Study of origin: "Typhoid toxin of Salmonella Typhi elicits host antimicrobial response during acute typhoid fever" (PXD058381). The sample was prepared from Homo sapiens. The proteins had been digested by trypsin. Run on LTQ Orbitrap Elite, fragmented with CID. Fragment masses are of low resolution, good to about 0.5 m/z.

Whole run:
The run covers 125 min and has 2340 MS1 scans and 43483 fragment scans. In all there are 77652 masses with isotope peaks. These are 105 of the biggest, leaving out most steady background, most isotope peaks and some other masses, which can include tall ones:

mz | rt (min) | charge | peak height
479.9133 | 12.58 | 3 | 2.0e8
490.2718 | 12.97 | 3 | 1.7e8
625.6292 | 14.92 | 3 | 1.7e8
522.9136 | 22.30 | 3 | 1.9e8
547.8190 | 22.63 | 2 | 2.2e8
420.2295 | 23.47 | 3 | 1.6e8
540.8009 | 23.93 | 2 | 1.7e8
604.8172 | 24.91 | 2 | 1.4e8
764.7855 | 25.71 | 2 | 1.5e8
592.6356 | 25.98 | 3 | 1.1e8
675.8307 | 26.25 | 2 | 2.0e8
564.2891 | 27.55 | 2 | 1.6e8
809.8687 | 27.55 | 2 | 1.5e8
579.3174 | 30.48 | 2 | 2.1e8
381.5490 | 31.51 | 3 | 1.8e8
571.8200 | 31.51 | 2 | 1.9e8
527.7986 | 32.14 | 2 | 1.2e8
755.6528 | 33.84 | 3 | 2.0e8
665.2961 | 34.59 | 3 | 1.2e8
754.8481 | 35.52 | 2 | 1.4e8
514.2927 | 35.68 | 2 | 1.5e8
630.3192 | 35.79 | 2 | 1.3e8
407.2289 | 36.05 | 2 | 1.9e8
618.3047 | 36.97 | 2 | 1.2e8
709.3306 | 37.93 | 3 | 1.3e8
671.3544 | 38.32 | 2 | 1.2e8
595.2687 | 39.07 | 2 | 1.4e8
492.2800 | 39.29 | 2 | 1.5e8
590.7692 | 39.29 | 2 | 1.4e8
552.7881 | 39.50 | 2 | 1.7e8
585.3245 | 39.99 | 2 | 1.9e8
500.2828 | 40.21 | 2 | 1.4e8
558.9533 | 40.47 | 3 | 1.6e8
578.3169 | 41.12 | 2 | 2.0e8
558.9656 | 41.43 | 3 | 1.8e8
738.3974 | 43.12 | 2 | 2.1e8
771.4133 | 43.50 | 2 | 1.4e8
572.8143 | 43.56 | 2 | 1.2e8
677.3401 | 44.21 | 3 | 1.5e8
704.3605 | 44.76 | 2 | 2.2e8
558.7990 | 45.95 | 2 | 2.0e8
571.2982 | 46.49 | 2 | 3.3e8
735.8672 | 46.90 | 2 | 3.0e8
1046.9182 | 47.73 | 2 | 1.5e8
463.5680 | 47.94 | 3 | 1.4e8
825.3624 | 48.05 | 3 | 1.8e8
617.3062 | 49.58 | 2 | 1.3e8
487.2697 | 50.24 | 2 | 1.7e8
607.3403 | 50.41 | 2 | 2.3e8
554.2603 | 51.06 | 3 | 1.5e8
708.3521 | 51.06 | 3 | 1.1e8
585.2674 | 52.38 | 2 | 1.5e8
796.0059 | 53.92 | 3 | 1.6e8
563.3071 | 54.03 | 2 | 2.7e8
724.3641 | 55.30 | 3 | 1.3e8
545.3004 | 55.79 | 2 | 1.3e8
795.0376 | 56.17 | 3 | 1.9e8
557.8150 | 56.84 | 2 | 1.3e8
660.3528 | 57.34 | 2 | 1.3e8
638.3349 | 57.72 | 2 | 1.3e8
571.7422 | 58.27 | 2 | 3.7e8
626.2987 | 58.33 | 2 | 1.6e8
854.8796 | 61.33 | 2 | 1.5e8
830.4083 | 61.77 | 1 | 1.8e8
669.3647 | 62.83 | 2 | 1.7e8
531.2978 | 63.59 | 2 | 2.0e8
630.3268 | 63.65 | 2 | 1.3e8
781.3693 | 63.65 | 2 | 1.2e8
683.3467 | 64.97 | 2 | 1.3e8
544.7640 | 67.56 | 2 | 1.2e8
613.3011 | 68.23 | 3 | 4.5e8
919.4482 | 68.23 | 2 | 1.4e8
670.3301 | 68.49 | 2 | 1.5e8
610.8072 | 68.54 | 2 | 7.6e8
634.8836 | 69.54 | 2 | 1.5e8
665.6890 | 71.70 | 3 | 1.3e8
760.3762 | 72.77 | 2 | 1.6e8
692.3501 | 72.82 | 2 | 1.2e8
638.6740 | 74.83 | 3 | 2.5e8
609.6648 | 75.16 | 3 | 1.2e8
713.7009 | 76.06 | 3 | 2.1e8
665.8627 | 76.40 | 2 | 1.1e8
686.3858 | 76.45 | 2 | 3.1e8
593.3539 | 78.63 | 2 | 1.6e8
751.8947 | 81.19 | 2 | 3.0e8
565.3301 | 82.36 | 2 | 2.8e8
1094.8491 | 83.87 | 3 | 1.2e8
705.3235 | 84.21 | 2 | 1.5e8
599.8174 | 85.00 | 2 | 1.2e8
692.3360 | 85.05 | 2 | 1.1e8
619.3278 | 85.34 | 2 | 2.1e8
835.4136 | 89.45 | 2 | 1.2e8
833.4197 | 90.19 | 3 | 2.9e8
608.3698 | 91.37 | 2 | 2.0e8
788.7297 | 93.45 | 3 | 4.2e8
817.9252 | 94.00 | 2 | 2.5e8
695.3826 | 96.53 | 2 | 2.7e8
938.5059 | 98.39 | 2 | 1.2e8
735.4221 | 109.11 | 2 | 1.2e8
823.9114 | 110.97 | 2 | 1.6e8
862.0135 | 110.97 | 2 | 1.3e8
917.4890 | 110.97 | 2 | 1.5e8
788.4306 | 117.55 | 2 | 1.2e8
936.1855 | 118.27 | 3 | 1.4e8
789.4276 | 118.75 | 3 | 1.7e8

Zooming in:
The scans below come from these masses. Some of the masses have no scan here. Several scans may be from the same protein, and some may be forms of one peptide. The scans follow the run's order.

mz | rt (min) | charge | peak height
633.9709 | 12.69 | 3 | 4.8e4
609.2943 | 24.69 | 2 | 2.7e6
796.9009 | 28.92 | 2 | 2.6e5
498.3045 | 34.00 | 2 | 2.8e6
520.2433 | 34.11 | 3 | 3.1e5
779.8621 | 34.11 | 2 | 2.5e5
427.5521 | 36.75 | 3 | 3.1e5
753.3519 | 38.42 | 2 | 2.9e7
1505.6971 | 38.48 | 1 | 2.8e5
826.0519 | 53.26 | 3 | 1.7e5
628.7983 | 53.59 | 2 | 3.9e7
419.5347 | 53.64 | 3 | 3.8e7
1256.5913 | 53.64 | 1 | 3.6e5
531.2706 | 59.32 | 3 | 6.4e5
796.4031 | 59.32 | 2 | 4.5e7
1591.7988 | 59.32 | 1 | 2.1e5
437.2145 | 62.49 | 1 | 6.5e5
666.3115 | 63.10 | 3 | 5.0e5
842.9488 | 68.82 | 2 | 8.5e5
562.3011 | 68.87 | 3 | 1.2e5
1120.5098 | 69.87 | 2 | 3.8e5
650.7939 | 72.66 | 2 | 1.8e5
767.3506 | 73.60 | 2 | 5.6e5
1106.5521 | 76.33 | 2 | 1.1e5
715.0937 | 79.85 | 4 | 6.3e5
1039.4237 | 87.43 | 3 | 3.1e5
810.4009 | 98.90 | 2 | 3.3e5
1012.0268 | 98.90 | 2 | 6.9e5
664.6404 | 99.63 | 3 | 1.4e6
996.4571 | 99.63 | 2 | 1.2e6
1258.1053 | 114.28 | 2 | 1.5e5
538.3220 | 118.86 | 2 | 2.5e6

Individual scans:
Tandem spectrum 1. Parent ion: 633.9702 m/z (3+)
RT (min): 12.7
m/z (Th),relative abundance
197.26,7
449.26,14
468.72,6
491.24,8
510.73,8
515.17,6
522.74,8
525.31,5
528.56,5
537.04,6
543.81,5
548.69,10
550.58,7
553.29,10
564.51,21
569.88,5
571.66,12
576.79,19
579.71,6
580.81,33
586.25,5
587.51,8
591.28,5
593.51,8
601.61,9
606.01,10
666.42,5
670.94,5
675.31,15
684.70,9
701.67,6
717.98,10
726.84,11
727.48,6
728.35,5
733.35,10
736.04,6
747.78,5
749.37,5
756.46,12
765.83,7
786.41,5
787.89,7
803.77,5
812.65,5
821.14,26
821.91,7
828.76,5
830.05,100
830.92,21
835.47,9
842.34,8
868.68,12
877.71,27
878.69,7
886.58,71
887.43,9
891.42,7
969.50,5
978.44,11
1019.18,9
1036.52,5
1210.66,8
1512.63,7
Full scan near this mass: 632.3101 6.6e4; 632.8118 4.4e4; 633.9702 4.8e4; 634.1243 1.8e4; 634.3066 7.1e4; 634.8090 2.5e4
Peak labels: 449.26 (y5) | 564.51 (y6 +D) | 727.48 (y7 +Y) | 978.44 (y9 +NH) | 756.46 (y13^2) | 830.05 (y14^2 +F) | 886.58 (y15^2 +I) | 666.42 (b5) | 1036.52 (b8 +QQN) | 587.51 (b9^2 +H) | 726.84 (b11^2 +YD) | 821.14 (y14-H2O^2) | 868.68 (b15-H2O^2) | 877.71 (b15^2 or y15-H2O^2)
Likeliest peptide: KIFYNQQNHYDGSTGK (firm, 99%)
From: Adiponectin (ADIPOQ, Q15848)

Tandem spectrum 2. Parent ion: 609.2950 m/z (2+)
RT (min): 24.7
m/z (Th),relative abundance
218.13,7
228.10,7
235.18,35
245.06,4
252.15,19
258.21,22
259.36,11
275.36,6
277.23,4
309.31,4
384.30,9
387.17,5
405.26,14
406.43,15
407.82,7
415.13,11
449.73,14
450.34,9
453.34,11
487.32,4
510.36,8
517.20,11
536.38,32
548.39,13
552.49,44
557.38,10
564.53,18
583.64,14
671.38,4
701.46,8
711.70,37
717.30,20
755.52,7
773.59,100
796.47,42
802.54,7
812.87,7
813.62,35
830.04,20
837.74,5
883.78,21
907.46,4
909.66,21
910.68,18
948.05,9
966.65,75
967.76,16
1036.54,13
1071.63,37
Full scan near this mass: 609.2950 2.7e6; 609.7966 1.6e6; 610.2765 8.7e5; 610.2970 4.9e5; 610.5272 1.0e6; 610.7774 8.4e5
Peak labels: 796.47 (y6) | 909.66 (y7 +I) | 966.65 (y8 +G) | 552.49 (y9^2 +H) | 252.15 (b2 +NH) | 309.31 (b3 +G) | 813.62 (b7) | 1071.63 (b9 +EE) | 536.38 (b9^2) | 258.21 (y2-H2O) | 387.17 (y3-H2O) | 235.18 (b2-NH3) | 405.26 (y3 or b4-NH3) | 967.76 (y8 iso1)
Likeliest peptide: NHGILYDEEK (firm, 99%)
From: Complement factor H-related protein 1 (CFHR1, Q03591) (or a close relative)

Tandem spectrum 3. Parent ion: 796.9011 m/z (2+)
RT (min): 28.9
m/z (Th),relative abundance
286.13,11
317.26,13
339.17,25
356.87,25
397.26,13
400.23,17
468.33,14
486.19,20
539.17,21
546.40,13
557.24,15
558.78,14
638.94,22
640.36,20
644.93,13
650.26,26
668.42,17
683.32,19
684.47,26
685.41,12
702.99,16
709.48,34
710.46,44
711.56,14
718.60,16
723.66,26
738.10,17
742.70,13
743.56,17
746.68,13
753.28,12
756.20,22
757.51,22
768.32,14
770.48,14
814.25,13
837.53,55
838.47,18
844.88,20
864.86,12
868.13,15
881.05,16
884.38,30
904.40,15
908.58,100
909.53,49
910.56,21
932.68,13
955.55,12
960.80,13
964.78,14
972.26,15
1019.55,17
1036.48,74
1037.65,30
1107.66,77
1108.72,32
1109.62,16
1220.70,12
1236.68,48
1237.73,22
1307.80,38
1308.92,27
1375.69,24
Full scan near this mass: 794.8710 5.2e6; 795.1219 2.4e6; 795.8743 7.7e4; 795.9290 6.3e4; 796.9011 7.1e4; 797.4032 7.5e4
Peak labels: 317.26 (y3 +VAK) | 546.40 (y6 +SAA) | 709.48 (y7 +Y) | 837.53 (y8 +Q) | 908.58 (y9 +A) | 1036.48 (y10 +Q) | 1107.66 (y11 +A) | 1236.68 (y12 +E) | 1307.80 (y13 +A) | 718.60 (y14^2 +K) | 286.13 (b2 +[Formyl]-EK) | 486.19 (b4 +AE) | 557.24 (b5 +A) | 685.41 (b6 +Q) | 884.38 (b8 +AQ) | 1375.69 (b13) | 339.17 (b3-H2O) | 468.33 (b4-H2O) | 668.42 (b6-NH3) | 1019.55 (y10-NH3 or a9) | 838.47 (y8 iso1) | 909.53 (y9 iso1) | 1037.65 (y10 iso1) | 1108.72 (y11 iso1) | 1237.73 (y12 iso1) | 1308.92 (y13 iso1)
Likeliest peptide: [Formyl]-EKAEAQAQYSAAVAK (good, 90%)
From: Inter-alpha-trypsin inhibitor heavy chain H4 (ITIH4, Q14624)

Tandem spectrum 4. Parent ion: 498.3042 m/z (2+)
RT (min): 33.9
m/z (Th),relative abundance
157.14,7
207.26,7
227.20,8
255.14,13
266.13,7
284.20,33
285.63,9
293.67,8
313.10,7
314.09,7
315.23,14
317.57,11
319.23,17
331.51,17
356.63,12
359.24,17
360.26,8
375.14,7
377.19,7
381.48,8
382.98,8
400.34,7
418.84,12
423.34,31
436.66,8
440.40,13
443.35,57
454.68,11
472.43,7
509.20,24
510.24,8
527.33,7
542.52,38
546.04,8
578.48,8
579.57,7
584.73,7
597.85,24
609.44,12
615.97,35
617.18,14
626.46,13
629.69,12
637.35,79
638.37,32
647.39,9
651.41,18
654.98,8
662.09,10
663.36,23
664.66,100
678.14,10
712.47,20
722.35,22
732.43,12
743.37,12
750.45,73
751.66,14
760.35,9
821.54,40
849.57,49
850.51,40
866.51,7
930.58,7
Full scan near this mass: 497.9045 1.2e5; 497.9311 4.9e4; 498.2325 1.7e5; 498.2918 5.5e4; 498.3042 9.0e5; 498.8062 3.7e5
Peak labels: 359.24 (y3 +LVK) | 712.47 (y6 +PQQ) | 284.20 (b2 +[Formyl]-VR) | 509.20 (b4 +PQ) | 255.14 (b4^2) | 637.35 (b5 +Q) | 319.23 (b5^2) | 750.45 (b6 +L) | 849.57 (b7 +V) | 266.13 (b2-H2O) | 732.43 (b6-H2O) | 510.24 (b4 iso1) | 638.37 (b5 iso1)
Likeliest peptide: [Formyl]-VRPQQLVK (fair, 70%); else something else (speculative, 30%)
From: Inter-alpha-trypsin inhibitor heavy chain H4 (ITIH4, Q14624), if the peptide is right

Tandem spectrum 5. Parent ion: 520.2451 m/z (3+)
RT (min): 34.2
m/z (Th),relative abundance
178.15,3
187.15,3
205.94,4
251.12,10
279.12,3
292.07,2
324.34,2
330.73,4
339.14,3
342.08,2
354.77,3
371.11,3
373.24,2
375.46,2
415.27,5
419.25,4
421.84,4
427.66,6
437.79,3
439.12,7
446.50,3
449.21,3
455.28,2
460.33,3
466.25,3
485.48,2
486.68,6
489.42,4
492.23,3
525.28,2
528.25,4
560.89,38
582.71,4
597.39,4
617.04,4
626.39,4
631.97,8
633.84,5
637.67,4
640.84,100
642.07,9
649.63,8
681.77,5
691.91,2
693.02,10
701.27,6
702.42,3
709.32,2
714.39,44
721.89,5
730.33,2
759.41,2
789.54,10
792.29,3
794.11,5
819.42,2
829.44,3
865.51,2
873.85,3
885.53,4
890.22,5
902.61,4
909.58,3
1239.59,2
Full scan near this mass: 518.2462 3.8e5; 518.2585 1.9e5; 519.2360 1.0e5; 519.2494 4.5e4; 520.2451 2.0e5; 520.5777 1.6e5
Peak labels: 489.42 (y4) | 701.27 (y6 +PD) | 829.44 (y7 +K) | 415.27 (y7^2) | 525.28 (y9^2 +GY) | 560.89 (y10^2 +A) | 640.84 (y11^2 +C[Carbamidomethyl]) | 714.39 (y12^2 +F) | 279.12 (b2 +MF) | 439.12 (b3 +C[Carbamidomethyl]) | 730.33 (b6 +AGY) | 693.02 (b12^2) | 492.23 (b4-H2O) | 251.12 (a2) | 702.42 (y6 iso1)
Likeliest peptide: MFC[Carbamidomethyl]AGYKPDEGKR (firm, 99%)
From: Prothrombin (F2, P00734)

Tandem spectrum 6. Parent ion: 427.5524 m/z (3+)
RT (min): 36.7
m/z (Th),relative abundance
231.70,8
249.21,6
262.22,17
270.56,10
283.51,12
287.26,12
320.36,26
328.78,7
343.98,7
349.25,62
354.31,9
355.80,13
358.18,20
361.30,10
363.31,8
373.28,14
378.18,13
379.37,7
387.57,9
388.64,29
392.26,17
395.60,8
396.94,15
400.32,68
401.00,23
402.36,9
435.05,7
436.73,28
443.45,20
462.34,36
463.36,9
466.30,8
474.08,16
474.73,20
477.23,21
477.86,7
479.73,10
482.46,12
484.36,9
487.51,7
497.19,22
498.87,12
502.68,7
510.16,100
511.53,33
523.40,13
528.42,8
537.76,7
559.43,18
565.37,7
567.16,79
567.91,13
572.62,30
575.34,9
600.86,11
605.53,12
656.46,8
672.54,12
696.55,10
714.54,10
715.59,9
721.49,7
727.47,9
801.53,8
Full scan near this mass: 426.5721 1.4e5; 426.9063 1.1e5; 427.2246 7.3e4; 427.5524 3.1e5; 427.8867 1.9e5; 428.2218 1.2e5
Peak labels: 262.22 (y2 +SR) | 349.25 (y3 +S) | 462.34 (y4 +L) | 231.70 (y4^2) | 358.18 (y7^2 +PGV) | 567.16 (y10^2 +N[Deamidated]FR) | 392.26 (b3-H2O) | 510.16 (y9^2 or b9^2) | 463.36 (y4 iso1)
Likeliest peptide: M[Oxidation]N[Deamidated]FRPGVLSSR (good, 85%); else something else (speculative, 15%)
From: Inter-alpha-trypsin inhibitor heavy chain H4 (ITIH4, Q14624)

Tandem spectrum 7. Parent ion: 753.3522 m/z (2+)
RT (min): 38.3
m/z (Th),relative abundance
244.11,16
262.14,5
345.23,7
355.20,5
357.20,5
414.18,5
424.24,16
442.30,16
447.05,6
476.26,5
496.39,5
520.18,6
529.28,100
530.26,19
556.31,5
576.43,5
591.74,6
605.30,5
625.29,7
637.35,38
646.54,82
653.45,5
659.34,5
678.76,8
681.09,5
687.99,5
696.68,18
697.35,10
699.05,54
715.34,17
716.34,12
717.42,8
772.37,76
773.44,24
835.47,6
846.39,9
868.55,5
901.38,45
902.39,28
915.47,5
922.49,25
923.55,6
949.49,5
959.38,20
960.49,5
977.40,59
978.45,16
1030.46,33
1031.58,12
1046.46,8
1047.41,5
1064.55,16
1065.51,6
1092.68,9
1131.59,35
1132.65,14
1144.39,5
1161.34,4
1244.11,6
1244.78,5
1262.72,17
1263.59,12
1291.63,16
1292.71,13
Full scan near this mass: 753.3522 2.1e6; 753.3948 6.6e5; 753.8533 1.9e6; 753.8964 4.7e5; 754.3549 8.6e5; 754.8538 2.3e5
Peak labels: 244.11 (y2 +PK) | 345.23 (y3 +T) | 442.30 (y4 +P) | 529.28 (y5 +S) | 715.34 (y6 +W) | 772.37 (y7 +G) | 901.38 (y8 +E) | 1030.46 (y9 +E) | 1131.59 (y10 +T) | 1291.63 (y11 +C[Carbamidomethyl]) | 646.54 (y11^2) | 696.68 (y12^2 +T) | 476.26 (b4) | 605.30 (b5 +E) | 977.40 (b8 +EGW) | 1064.55 (b9 +S) | 1161.34 (b10 +P) | 424.24 (y4-H2O) | 697.35 (y6-H2O) | 637.35 (y11-H2O^2) | 357.20 (b3-H2O) | 959.38 (b8-H2O) | 1046.46 (b9-H2O) | 949.49 (a8) | 530.26 (y5 iso1) | 773.44 (y7 iso1) | 902.39 (y8 iso1) | 960.49 (b8-H2O iso1) | 978.45 (b8 iso1) | 1031.58 (y9 iso1) | 1065.51 (b9 iso1) | 1132.65 (y10 iso1) | 1292.71 (y11 iso1)
Likeliest peptide: ITC[Carbamidomethyl]TEEGWSPTPK (firm, 99%)
From: Complement factor H-related protein 1 (CFHR1, Q03591) (or a close relative)

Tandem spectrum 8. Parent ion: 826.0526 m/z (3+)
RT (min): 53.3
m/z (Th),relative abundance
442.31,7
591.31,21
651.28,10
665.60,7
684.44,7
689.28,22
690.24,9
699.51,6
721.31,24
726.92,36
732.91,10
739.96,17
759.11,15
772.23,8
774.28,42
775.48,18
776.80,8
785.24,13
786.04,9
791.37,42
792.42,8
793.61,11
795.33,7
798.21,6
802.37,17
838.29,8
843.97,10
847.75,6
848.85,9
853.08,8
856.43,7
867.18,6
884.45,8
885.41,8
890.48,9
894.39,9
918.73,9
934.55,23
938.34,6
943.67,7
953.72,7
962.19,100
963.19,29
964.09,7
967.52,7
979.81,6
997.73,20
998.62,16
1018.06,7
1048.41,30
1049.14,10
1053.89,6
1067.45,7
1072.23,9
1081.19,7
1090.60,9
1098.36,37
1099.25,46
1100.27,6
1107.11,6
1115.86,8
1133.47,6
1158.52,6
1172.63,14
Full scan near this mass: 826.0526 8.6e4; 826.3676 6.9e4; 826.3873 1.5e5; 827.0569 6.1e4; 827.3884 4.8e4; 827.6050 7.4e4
Peak labels: 591.31 (y5) | 791.37 (y7 +TV) | 890.48 (y8 +V) | 1133.47 (y10 +DQ) | 739.96 (y13^2 +C[Carbamidomethyl]GQ) | 1018.06 (y18^2) | 442.31 (b3 +[Formyl]-RQE) | 689.28 (b5 +C[Carbamidomethyl]S) | 802.37 (b6 +I) | 1158.52 (b9 +PVC[Carbamidomethyl]) | 943.67 (b16^2) | 934.55 (b16-H2O^2) | 894.39 (y16^2 or b15^2) | 690.24 (b5 iso1) | 792.42 (y7 iso1)
Likeliest peptide: [Formyl]-RQEC[Carbamidomethyl]SIPVC[Carbamidomethyl]GQDQVTVAM[Oxidation]TPR (fair, 80%); else something else (speculative, 20%)
From: Prothrombin (F2, P00734), if the peptide is right

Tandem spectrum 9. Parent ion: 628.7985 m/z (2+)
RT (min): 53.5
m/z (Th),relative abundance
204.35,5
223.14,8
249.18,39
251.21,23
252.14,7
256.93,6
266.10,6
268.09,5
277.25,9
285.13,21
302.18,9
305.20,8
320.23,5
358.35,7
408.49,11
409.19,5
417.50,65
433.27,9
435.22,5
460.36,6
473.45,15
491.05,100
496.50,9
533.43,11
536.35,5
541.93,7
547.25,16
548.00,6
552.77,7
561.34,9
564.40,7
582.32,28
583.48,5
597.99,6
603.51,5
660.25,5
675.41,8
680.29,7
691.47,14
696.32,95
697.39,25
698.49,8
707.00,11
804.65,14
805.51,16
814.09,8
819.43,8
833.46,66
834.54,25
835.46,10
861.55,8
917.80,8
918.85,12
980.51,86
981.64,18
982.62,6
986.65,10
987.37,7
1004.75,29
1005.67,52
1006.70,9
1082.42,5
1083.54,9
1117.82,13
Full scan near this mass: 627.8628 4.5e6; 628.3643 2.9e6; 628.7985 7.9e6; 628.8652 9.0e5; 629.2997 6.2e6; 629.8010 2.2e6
Peak labels: 435.22 (y3 +MER) | 582.32 (y4 +F) | 696.32 (y5 +N) | 833.46 (y6 +H) | 417.50 (y6^2) | 980.51 (y7 +F) | 491.05 (y7^2) | 547.25 (y8^2 +I) | 277.25 (b2 +YI) | 561.34 (b4 +FH) | 675.41 (b5 +N) | 1082.42 (b8 +FME) | 564.40 (y4-H2O) | 805.51 (b6-NH3) | 249.18 (a2) | 583.48 (y4 iso1) | 697.39 (y5 iso1) | 834.54 (y6 iso1) | 981.64 (y7 iso1)
Likeliest peptide: YIFHNFMER (firm, 99%)
From: Inter-alpha-trypsin inhibitor heavy chain H4 (ITIH4, Q14624)

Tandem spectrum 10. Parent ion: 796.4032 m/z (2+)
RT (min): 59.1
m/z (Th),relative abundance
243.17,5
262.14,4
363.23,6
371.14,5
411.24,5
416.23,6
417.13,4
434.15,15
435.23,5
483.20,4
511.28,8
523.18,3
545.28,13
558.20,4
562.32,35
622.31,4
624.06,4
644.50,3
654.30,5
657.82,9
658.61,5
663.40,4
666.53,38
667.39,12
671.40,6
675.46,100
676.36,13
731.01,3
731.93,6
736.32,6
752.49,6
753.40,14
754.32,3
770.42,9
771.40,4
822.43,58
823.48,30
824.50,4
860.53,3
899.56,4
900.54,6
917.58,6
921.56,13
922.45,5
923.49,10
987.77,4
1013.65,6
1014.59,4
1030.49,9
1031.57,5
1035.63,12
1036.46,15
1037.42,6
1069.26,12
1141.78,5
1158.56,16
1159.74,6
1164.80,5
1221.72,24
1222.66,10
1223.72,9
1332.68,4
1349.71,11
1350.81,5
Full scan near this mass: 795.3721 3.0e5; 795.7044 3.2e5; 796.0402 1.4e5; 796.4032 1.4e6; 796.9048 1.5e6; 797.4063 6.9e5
Peak labels: 262.14 (y2 +DK) | 363.23 (y3 +T) | 434.15 (y4 +A) | 562.32 (y5 +Q) | 675.46 (y6 +L) | 822.43 (y7 +F) | 921.56 (y8 +V) | 1035.63 (y9 +N) | 1164.80 (y10 +E) | 1221.72 (y11 +G) | 1349.71 (y12 +Q) | 243.17 (b2 +LE) | 371.14 (b3 +Q) | 671.40 (b6 +GEN) | 770.42 (b7 +V) | 917.58 (b8 +F) | 1030.49 (b9 +L) | 1158.56 (b10 +Q) | 416.23 (y4-H2O) | 545.28 (y5-NH3) | 1332.68 (y12-NH3) | 666.53 (y12-H2O^2) | 411.24 (b4-NH3) | 654.30 (b6-NH3) | 752.49 (b7-H2O) | 753.40 (b7-NH3) | 899.56 (b8-H2O) | 900.54 (b8-NH3) | 1013.65 (b9-NH3) | 435.23 (y4 iso1) | 676.36 (y6 iso1) | 754.32 (b7-NH3 iso1) | 771.40 (b7 iso1) | 823.48 (y7 iso1) | 922.45 (y8 iso1) | 1014.59 (b9-NH3 iso1) | 1031.57 (b9 iso1) | 1159.74 (b10 iso1) | 1222.66 (y11 iso1) | 1350.81 (y12 iso1)
Likeliest peptide: LEQGENVFLQATDK (firm, 99%)
From: Complement C1q subcomponent subunit B (C1QB, P02746)

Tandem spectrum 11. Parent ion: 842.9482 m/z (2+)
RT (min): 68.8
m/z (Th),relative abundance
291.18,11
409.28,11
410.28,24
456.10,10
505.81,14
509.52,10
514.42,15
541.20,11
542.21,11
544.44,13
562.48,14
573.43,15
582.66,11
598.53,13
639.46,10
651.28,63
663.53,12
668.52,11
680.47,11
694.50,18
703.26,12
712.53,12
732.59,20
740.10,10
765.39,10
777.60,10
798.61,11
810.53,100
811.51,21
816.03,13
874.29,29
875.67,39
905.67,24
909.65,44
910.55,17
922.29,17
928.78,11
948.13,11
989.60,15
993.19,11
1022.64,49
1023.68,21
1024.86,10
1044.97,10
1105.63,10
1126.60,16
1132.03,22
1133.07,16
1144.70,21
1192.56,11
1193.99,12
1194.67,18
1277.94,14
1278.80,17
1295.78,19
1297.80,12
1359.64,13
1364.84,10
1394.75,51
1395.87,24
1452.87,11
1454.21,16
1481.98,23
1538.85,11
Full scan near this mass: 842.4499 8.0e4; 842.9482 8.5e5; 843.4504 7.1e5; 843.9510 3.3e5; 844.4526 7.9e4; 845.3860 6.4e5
Peak labels: 291.18 (y3 +SGK) | 562.48 (y6 +ATV) | 663.53 (y7 +T) | 875.67 (y9 +VL) | 1144.70 (y12 +GPD) | 651.28 (y13^2 +R) | 598.53 (b5) | 810.53 (b7 +PD) | 909.65 (b8 +V) | 1022.64 (b9 +L) | 1194.67 (b11 +TA) | 1295.78 (b12 +T) | 1394.75 (b13 +V) | 1481.98 (b14 +S) | 1538.85 (b15 +G) | 1105.63 (b10-H2O) | 1278.80 (b12-NH3) | 544.44 (y6-H2O or y11^2) | 811.51 (b7 iso1) | 910.55 (b8 iso1) | 1023.68 (b9 iso1) | 1395.87 (b13 iso1)
Likeliest peptide: [Formyl]-LQDRGPDVLTATVSGK (good, 85%); else something else (speculative, 15%)
From: Inter-alpha-trypsin inhibitor heavy chain H4 (ITIH4, Q14624)

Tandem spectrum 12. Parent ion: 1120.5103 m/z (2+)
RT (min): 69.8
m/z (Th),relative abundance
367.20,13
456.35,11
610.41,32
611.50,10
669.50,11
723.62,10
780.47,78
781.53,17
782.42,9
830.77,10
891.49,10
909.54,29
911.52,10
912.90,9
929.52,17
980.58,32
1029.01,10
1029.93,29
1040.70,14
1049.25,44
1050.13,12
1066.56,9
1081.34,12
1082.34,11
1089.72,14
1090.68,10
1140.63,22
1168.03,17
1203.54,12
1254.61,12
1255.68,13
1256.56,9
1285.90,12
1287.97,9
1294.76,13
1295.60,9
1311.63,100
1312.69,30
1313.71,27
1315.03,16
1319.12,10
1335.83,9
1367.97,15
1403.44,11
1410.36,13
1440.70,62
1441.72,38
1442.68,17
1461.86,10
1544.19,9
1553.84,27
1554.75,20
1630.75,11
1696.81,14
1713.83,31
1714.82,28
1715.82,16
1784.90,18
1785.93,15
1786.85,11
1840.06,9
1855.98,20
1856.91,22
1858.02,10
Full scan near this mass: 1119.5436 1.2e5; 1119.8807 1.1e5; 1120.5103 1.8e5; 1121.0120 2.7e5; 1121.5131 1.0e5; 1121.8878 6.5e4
Peak labels: 610.41 (y5) | 780.47 (y7 +GL) | 909.54 (y8 +E) | 980.58 (y9 +A) | 1140.63 (y10 +C[Carbamidomethyl]) | 1254.61 (y11 +N) | 1311.63 (y12 +G) | 1440.70 (y13 +E) | 1553.84 (y14 +L) | 1713.83 (y15 +C[Carbamidomethyl]) | 1784.90 (y16 +A) | 1855.98 (y17 +A) | 1049.25 (y19^2 +KL) | 456.35 (b4) | 929.52 (b8) | 1630.75 (b15) | 891.49 (y8-H2O) | 1696.81 (y15-NH3) | 367.20 (b3-H2O) | 669.50 (b6-H2O) | 911.52 (b8-H2O) | 611.50 (y5 iso1) | 781.53 (y7 iso1) | 1312.69 (y12 iso1) | 1441.72 (y13 iso1) | 1554.75 (y14 iso1) | 1714.82 (y15 iso1) | 1785.93 (y16 iso1) | 1856.91 (y17 iso1)
Likeliest peptide: [Formyl]-DKLAAC[Carbamidomethyl]LEGNC[Carbamidomethyl]AEGLGTNYR (fair, 80%); else DK[Formyl]LAAC[Carbamidomethyl]LEGNC[Carbamidomethyl]AEGLGTNYR (speculative, 10%)
From: Prothrombin (F2, P00734)

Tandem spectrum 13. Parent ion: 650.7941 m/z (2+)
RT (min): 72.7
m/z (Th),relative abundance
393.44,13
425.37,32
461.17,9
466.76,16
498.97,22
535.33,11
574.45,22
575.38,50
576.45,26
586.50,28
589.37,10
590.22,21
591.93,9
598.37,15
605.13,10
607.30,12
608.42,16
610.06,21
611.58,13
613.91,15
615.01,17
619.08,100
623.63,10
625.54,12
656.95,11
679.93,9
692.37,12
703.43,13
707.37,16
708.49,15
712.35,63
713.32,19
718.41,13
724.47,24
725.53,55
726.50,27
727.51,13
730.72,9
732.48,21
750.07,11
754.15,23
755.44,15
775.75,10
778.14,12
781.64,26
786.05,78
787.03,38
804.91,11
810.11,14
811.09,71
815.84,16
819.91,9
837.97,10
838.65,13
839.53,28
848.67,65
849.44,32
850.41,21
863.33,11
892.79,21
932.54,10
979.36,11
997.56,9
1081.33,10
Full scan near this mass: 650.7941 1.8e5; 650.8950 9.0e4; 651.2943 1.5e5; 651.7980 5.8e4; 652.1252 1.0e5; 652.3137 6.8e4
Peak labels: 598.37 (y4) | 712.35 (y5 +N) | 849.44 (y6 +H) | 425.37 (y6^2) | 589.37 (b4) | 703.43 (b5 +N) | 997.56 (b7 +FM[Oxidation]) | 979.36 (b7-H2O or y7-NH3) | 713.32 (y5 iso1)
Likeliest peptide: [Formyl]-YIFHNFM[Oxidation]ER (speculative, 35%); else something else (fair, 65%)
From: Inter-alpha-trypsin inhibitor heavy chain H4 (ITIH4, Q14624), if the peptide is right

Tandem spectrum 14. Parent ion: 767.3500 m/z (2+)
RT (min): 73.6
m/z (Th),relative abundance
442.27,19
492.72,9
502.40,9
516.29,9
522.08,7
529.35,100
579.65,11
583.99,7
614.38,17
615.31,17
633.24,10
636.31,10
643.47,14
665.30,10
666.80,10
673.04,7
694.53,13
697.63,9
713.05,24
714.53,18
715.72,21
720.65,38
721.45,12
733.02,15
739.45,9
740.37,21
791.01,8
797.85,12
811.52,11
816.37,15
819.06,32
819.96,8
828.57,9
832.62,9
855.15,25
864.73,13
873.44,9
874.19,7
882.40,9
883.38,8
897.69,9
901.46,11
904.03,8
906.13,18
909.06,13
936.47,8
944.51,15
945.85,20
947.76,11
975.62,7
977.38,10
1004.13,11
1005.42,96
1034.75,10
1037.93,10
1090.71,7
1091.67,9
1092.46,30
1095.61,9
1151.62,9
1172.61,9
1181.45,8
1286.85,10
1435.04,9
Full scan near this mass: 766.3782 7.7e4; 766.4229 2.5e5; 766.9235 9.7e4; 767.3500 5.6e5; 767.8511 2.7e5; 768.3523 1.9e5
Peak labels: 442.27 (y4) | 529.35 (y5 +S) | 901.46 (y8 +EGW) | 633.24 (b5) | 1005.42 (b8 +EGW) | 1092.46 (b9 +S) | 977.38 (a8)
Likeliest peptide: [Formyl]-ITC[Carbamidomethyl]TEEGWSPTPK (tentative, 40%); else something else (tentative, 60%)
From: Complement factor H-related protein 1 (CFHR1, Q03591) (or a close relative), if the peptide is right

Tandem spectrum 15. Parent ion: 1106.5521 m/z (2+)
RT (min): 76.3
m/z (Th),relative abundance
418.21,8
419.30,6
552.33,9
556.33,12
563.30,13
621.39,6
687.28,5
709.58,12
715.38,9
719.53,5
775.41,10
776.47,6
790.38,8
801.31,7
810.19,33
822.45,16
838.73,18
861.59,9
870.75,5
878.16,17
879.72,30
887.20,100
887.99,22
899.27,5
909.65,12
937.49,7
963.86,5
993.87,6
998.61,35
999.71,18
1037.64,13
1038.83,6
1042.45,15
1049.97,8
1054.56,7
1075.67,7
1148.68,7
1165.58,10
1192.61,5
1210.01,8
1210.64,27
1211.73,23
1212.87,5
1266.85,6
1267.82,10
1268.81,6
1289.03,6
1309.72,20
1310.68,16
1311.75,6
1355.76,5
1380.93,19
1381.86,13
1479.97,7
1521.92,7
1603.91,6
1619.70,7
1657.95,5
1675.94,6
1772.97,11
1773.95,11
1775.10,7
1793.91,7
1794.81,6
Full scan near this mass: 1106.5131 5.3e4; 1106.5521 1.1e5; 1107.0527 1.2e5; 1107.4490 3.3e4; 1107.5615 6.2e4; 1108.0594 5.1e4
Peak labels: 419.30 (y3 +PFR) | 556.33 (y4 +H) | 719.53 (y5 +Y) | 790.38 (y6 +A) | 861.59 (y7 +A) | 998.61 (y8 +H) | 1210.64 (y10 +PD) | 1309.72 (y11 +V) | 1521.92 (y13 +PD) | 810.19 (y14^2 +P) | 1675.94 (y15 +G) | 838.73 (y15^2) | 1772.97 (y16 +P) | 887.20 (y16^2) | 1793.91 (b17) | 1192.61 (y10-H2O) | 1657.95 (y15-H2O) | 878.16 (y16-H2O^2) | 999.71 (y8 iso1) | 1211.73 (y10 iso1) | 1310.68 (y11 iso1) | 1773.95 (y16 iso1) | 1794.81 (b17 iso1)
Likeliest peptide: [Formyl]-QLGLPGPPDVPDHAAYHPFR (fair, 70%); else something else (speculative, 30%)
From: Inter-alpha-trypsin inhibitor heavy chain H4 (ITIH4, Q14624), if the peptide is right

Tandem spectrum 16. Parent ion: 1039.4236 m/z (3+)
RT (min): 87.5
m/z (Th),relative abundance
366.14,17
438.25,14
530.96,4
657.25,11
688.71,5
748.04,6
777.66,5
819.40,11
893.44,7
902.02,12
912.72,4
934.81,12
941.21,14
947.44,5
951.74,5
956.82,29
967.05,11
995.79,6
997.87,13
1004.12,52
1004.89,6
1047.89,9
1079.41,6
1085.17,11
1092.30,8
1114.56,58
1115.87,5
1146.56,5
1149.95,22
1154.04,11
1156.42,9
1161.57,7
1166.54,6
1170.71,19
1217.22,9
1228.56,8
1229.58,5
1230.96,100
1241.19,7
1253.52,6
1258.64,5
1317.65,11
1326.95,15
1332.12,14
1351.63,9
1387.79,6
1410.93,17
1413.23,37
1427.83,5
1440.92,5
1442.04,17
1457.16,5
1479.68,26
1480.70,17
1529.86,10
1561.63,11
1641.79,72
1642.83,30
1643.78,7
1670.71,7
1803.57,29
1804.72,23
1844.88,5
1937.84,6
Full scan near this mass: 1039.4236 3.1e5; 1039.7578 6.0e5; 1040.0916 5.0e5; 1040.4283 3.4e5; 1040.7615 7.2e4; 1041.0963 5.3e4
Peak labels: -
Likeliest peptide: unidentified

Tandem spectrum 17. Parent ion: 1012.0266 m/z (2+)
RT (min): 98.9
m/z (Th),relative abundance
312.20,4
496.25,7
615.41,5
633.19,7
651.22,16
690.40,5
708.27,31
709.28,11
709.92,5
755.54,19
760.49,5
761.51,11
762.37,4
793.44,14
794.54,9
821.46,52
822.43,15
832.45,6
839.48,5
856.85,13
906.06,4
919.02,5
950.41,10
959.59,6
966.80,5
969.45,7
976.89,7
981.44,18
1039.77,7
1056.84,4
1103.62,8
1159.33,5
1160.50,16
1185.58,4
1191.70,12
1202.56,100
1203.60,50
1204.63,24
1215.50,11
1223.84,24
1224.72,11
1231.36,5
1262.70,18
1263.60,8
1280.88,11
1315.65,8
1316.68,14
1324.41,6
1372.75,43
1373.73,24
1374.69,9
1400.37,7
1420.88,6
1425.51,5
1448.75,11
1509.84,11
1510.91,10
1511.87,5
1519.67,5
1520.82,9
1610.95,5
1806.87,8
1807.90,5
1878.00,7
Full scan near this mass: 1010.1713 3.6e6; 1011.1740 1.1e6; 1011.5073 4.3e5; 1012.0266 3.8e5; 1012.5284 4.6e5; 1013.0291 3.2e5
Peak labels: 761.51 (y7) | 832.45 (y8 +A) | 1202.56 (y11 +PC[Carbamidomethyl]L) | 1315.65 (y12 +L) | 1372.75 (y13 +G) | 1509.84 (y14 +H) | 755.54 (y14^2) | 1610.95 (y15 +T) | 856.85 (y16^2 +T) | 906.06 (y17^2 +V) | 312.20 (b3 +[Formyl]-LAV) | 651.22 (b6 +TTH) | 708.27 (b7 +G) | 821.46 (b8 +L) | 1191.70 (b11 +PC[Carbamidomethyl]L) | 1262.70 (b12 +A) | 1448.75 (b13 +W) | 1519.67 (b14 +A) | 760.49 (b14^2) | 839.48 (b16^2 +SA) | 1185.58 (y11-NH3) | 496.25 (b5-H2O) | 633.19 (b6-H2O) | 690.40 (b7-H2O) | 793.44 (a8) | 1420.88 (a13) | 709.28 (b7 iso1) | 762.37 (y7 iso1) | 822.43 (b8 iso1) | 1203.60 (y11 iso1) | 1263.60 (b12 iso1) | 1373.73 (y13 iso1) | 1510.91 (y14 iso1)
Likeliest peptide: [Formyl]-LAVTTHGLPC[Carbamidomethyl]LAWASAQAK (fair, 80%); else something else (speculative, 20%)
From: Prothrombin (F2, P00734), if the peptide is right

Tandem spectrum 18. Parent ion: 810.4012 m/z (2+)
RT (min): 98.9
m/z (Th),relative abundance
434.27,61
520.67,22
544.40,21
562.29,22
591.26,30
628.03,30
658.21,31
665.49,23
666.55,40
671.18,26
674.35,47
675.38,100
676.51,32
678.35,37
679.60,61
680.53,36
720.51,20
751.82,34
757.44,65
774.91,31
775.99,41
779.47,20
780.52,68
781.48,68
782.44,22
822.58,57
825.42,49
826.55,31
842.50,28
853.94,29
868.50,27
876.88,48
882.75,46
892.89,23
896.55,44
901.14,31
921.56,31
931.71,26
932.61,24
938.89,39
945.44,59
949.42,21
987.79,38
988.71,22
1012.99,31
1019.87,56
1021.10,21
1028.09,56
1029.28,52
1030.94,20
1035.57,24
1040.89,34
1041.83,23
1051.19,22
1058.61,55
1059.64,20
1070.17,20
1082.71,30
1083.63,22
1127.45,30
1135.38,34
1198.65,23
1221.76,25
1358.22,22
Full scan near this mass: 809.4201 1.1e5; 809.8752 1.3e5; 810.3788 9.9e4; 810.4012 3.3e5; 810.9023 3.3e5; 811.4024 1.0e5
Relative to scan 10, this peptide measures about 28.00 Da heavier. The peaks in common include scan 10's y4, y5, y6, y7, y8, y9 and y11. Shifted by that mass: that scan's b8 to 945.44, b9 to 1058.61.
Peak labels: 434.27 (y4) | 562.29 (y5 +Q) | 675.38 (y6 +L) | 822.58 (y7 +F) | 921.56 (y8 +V) | 1035.57 (y9 +N) | 1221.76 (y11 +GE) | 945.44 (b8) | 1058.61 (b9 +L) | 544.40 (y5-H2O) | 676.51 (y6 iso1) | 1059.64 (b9 iso1)
Likeliest peptide: [Formyl]-LEQGENVFLQATDK (fair, 80%); else something else (speculative, 20%)
From: Complement C1q subcomponent subunit B (C1QB, P02746), if the peptide is right

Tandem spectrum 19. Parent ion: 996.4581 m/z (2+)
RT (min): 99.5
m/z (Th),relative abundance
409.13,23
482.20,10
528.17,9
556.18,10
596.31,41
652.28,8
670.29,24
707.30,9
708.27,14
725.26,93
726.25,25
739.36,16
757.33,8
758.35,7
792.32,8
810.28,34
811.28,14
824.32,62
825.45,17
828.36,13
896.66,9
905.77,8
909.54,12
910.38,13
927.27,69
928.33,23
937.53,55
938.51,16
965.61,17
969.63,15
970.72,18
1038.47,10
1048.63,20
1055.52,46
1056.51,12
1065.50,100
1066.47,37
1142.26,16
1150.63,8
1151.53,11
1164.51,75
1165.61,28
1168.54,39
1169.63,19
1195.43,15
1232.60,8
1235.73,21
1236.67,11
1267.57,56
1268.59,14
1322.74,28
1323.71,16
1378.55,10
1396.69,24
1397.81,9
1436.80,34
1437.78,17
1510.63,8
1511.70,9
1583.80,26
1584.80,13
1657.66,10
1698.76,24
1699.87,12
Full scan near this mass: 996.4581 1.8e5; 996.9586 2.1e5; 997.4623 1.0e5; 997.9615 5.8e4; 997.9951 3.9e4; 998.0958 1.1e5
Peak labels: 482.20 (y3 +FC[Carbamidomethyl]R) | 596.31 (y4 +N) | 725.26 (y5 +E) | 824.32 (y6 +V) | 937.53 (y7 +L) | 1065.50 (y8 +Q) | 1164.51 (y9 +V) | 1235.73 (y10 +A) | 1322.74 (y11 +S) | 1436.80 (y12 +N) | 1583.80 (y13 +F) | 792.32 (y13^2) | 1698.76 (y14 +D) | 409.13 (b3 +[Formyl]-HQD) | 556.18 (b4 +F) | 670.29 (b5 +N) | 757.33 (b6 +S) | 828.36 (b7 +A) | 927.27 (b8 +V) | 1055.52 (b9 +Q) | 1168.54 (b10 +L) | 1267.57 (b11 +V) | 1396.69 (b12 +E) | 1510.63 (b13 +N) | 1657.66 (b14 +F) | 707.30 (y5-H2O) | 708.27 (y5-NH3) | 652.28 (b5-H2O) | 739.36 (b6-H2O) | 810.28 (b7-H2O) | 910.38 (b8-NH3) | 1038.47 (b9-NH3) | 1150.63 (b10-H2O) | 1151.53 (b10-NH3) | 1378.55 (b12-H2O) | 528.17 (a4 or b9^2) | 909.54 (b8-H2O or b15^2) | 726.25 (y5 iso1) | 825.45 (y6 iso1) | 928.33 (b8 iso1) | 938.51 (y7 iso1) | 1056.51 (b9 iso1) | 1066.47 (y8 iso1) | 1165.61 (y9 iso1) | 1169.63 (b10 iso1) | 1236.67 (y10 iso1) | 1268.59 (b11 iso1) | 1323.71 (y11 iso1) | 1397.81 (b12 iso1) | 1437.78 (y12 iso1) | 1511.70 (b13 iso1) | 1584.80 (y13 iso1) | 1699.87 (y14 iso1)
Likeliest peptide: [Formyl]-HQDFNSAVQLVENFC[Carbamidomethyl]R (good, 85%); else something else (speculative, 15%)
From: Prothrombin (F2, P00734)

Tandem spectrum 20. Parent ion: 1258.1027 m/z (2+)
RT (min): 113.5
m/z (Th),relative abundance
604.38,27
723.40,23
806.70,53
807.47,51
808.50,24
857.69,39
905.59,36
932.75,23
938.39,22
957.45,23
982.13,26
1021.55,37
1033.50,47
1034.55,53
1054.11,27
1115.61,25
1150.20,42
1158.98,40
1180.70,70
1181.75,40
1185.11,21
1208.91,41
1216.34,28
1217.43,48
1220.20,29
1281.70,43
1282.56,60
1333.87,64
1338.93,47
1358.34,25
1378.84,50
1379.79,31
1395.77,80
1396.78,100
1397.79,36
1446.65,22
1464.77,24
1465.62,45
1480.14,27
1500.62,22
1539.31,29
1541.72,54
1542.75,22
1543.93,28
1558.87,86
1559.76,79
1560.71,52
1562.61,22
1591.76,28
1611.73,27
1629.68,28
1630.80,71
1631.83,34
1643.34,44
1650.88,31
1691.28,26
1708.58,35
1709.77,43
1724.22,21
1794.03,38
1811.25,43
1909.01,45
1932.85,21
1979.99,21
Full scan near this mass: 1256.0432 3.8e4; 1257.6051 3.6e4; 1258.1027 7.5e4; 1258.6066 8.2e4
Peak labels: 604.38 (y6) | 806.70 (y8 +TT) | 905.59 (y9 +V) | 1033.50 (y10 +Q) | 1180.70 (y11 +F) | 1281.70 (y12 +T) | 1396.78 (y13 +N[Deamidated]) | 1630.80 (y15 +AY) | 1794.03 (y16 +Y) | 1909.01 (y17 +D) | 1158.98 (y20^2 +TFC[Carbamidomethyl]) | 1208.91 (y21^2 +V) | 1709.77 (b14) | 938.39 (b8-H2O) | 1216.34 (b10-H2O) | 1217.43 (b10-NH3) | 1464.77 (b12-H2O) | 1181.75 (y11 iso1) | 1397.79 (y13 iso1) | 1631.83 (y15 iso1)
Likeliest peptide: VVTFC[Carbamidomethyl]DYAYN[Deamidated]TFQVTTGGMVLK (good, 95%)
From: Complement C1q subcomponent subunit B (C1QB, P02746)

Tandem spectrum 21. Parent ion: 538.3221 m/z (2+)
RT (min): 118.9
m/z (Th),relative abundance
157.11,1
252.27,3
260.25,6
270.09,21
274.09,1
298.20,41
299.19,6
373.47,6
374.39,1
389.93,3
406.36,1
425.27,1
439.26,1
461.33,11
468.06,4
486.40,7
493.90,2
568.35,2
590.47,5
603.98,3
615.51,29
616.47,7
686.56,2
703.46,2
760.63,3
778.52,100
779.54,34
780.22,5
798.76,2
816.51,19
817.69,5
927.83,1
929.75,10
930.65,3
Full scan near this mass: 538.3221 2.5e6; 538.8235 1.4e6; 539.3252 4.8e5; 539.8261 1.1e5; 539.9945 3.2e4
Peak labels: 260.25 (y2 +LK) | 373.47 (y3 +L) | 486.40 (y4 +L) | 615.51 (y5 +E) | 778.52 (y6 +Y) | 389.93 (y6^2) | 468.06 (y8^2 +GV) | 298.20 (b3 +[Formyl]-LGV) | 461.33 (b4 +Y) | 590.47 (b5 +E) | 703.46 (b6 +L) | 816.51 (b7 +L) | 929.75 (b8 +L) | 760.63 (y6-H2O) | 270.09 (a3) | 374.39 (y3 iso1) | 616.47 (y5 iso1) | 779.54 (y6 iso1) | 817.69 (b7 iso1) | 930.65 (b8 iso1)
Likeliest peptide: [Formyl]-LGVYELLLK (good, 90%)
From: Inter-alpha-trypsin inhibitor heavy chain H4 (ITIH4, Q14624)

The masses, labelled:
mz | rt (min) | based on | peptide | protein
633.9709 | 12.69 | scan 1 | KIFYNQQNHYDGSTGK | ADIPOQ
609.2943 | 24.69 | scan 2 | NHGILYDEEK | CFHR1 (or a close relative)
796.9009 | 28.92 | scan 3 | [Formyl]-EKAEAQAQYSAAVAK | ITIH4
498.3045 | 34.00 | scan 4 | [Formyl]-VRPQQLVK (uncertain) | ITIH4, if the peptide is right
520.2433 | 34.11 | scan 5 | MFC[Carbamidomethyl]AGYKPDEGKR | F2
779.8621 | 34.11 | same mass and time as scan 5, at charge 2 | MFC[Carbamidomethyl]AGYKPDEGKR | F2
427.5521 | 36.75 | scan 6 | M[Oxidation]N[Deamidated]FRPGVLSSR | ITIH4
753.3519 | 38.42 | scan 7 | ITC[Carbamidomethyl]TEEGWSPTPK | CFHR1 (or a close relative)
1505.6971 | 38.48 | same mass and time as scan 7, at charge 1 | ITC[Carbamidomethyl]TEEGWSPTPK | CFHR1 (or a close relative)
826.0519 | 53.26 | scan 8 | [Formyl]-RQEC[Carbamidomethyl]SIPVC[Carbamidomethyl]GQDQVTVAM[Oxidation]TPR (uncertain) | F2, if the peptide is right
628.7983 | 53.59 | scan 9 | YIFHNFMER | ITIH4
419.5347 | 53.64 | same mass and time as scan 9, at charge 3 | YIFHNFMER | ITIH4
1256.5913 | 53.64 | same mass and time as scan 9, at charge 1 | YIFHNFMER | ITIH4
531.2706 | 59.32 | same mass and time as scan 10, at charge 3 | LEQGENVFLQATDK | C1QB
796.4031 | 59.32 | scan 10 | LEQGENVFLQATDK | C1QB
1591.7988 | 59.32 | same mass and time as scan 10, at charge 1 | LEQGENVFLQATDK | C1QB
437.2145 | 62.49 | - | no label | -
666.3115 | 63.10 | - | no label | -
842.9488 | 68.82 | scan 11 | [Formyl]-LQDRGPDVLTATVSGK | ITIH4
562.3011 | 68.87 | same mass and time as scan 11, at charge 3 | [Formyl]-LQDRGPDVLTATVSGK | ITIH4
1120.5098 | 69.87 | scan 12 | [Formyl]-DKLAAC[Carbamidomethyl]LEGNC[Carbamidomethyl]AEGLGTNYR (site uncertain) | F2
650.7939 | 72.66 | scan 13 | [Formyl]-YIFHNFM[Oxidation]ER (only a guess) | ITIH4, if the peptide is right
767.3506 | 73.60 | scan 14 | [Formyl]-ITC[Carbamidomethyl]TEEGWSPTPK (only a guess) | CFHR1 (or a close relative), if the peptide is right
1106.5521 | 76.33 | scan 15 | [Formyl]-QLGLPGPPDVPDHAAYHPFR (uncertain) | ITIH4, if the peptide is right
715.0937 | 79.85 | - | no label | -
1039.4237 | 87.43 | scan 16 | no label | -
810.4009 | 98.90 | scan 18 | [Formyl]-LEQGENVFLQATDK (uncertain) | C1QB, if the peptide is right
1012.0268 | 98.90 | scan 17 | [Formyl]-LAVTTHGLPC[Carbamidomethyl]LAWASAQAK (uncertain) | F2, if the peptide is right
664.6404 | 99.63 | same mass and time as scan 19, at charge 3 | [Formyl]-HQDFNSAVQLVENFC[Carbamidomethyl]R | F2
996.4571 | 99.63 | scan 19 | [Formyl]-HQDFNSAVQLVENFC[Carbamidomethyl]R | F2
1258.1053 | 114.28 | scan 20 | VVTFC[Carbamidomethyl]DYAYN[Deamidated]TFQVTTGGMVLK | C1QB
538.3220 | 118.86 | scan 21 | [Formyl]-LGVYELLLK | ITIH4

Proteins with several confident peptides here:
- Scans 2 and 7: 2 peptides of Complement factor H-related protein 1 (CFHR1, Q03591). These scans cover residues 29-38 and 70-82 of its 330 residues. Each could also come from a close relative. Scan 14 may belong here too.
- Scans 3, 6, 9, 11 and 21: 5 peptides of Inter-alpha-trypsin inhibitor heavy chain H4 (ITIH4, Q14624). These scans cover residues 97-111, 154-162, 497-512, 538-546 and 658-668 of its 930 residues. Scans 4, 13 and 15 may belong here too.
- Scans 5, 12 and 19: 3 peptides of Prothrombin (F2, P00734). These scans cover residues 98-117, 248-263 and 548-560 of its 622 residues. Scans 8 and 17 may belong here too.
- Scans 10 and 20: 2 peptides of Complement C1q subcomponent subunit B (C1QB, P02746). These scans cover residues 194-229 of its 253 residues. Scan 18 may belong here too.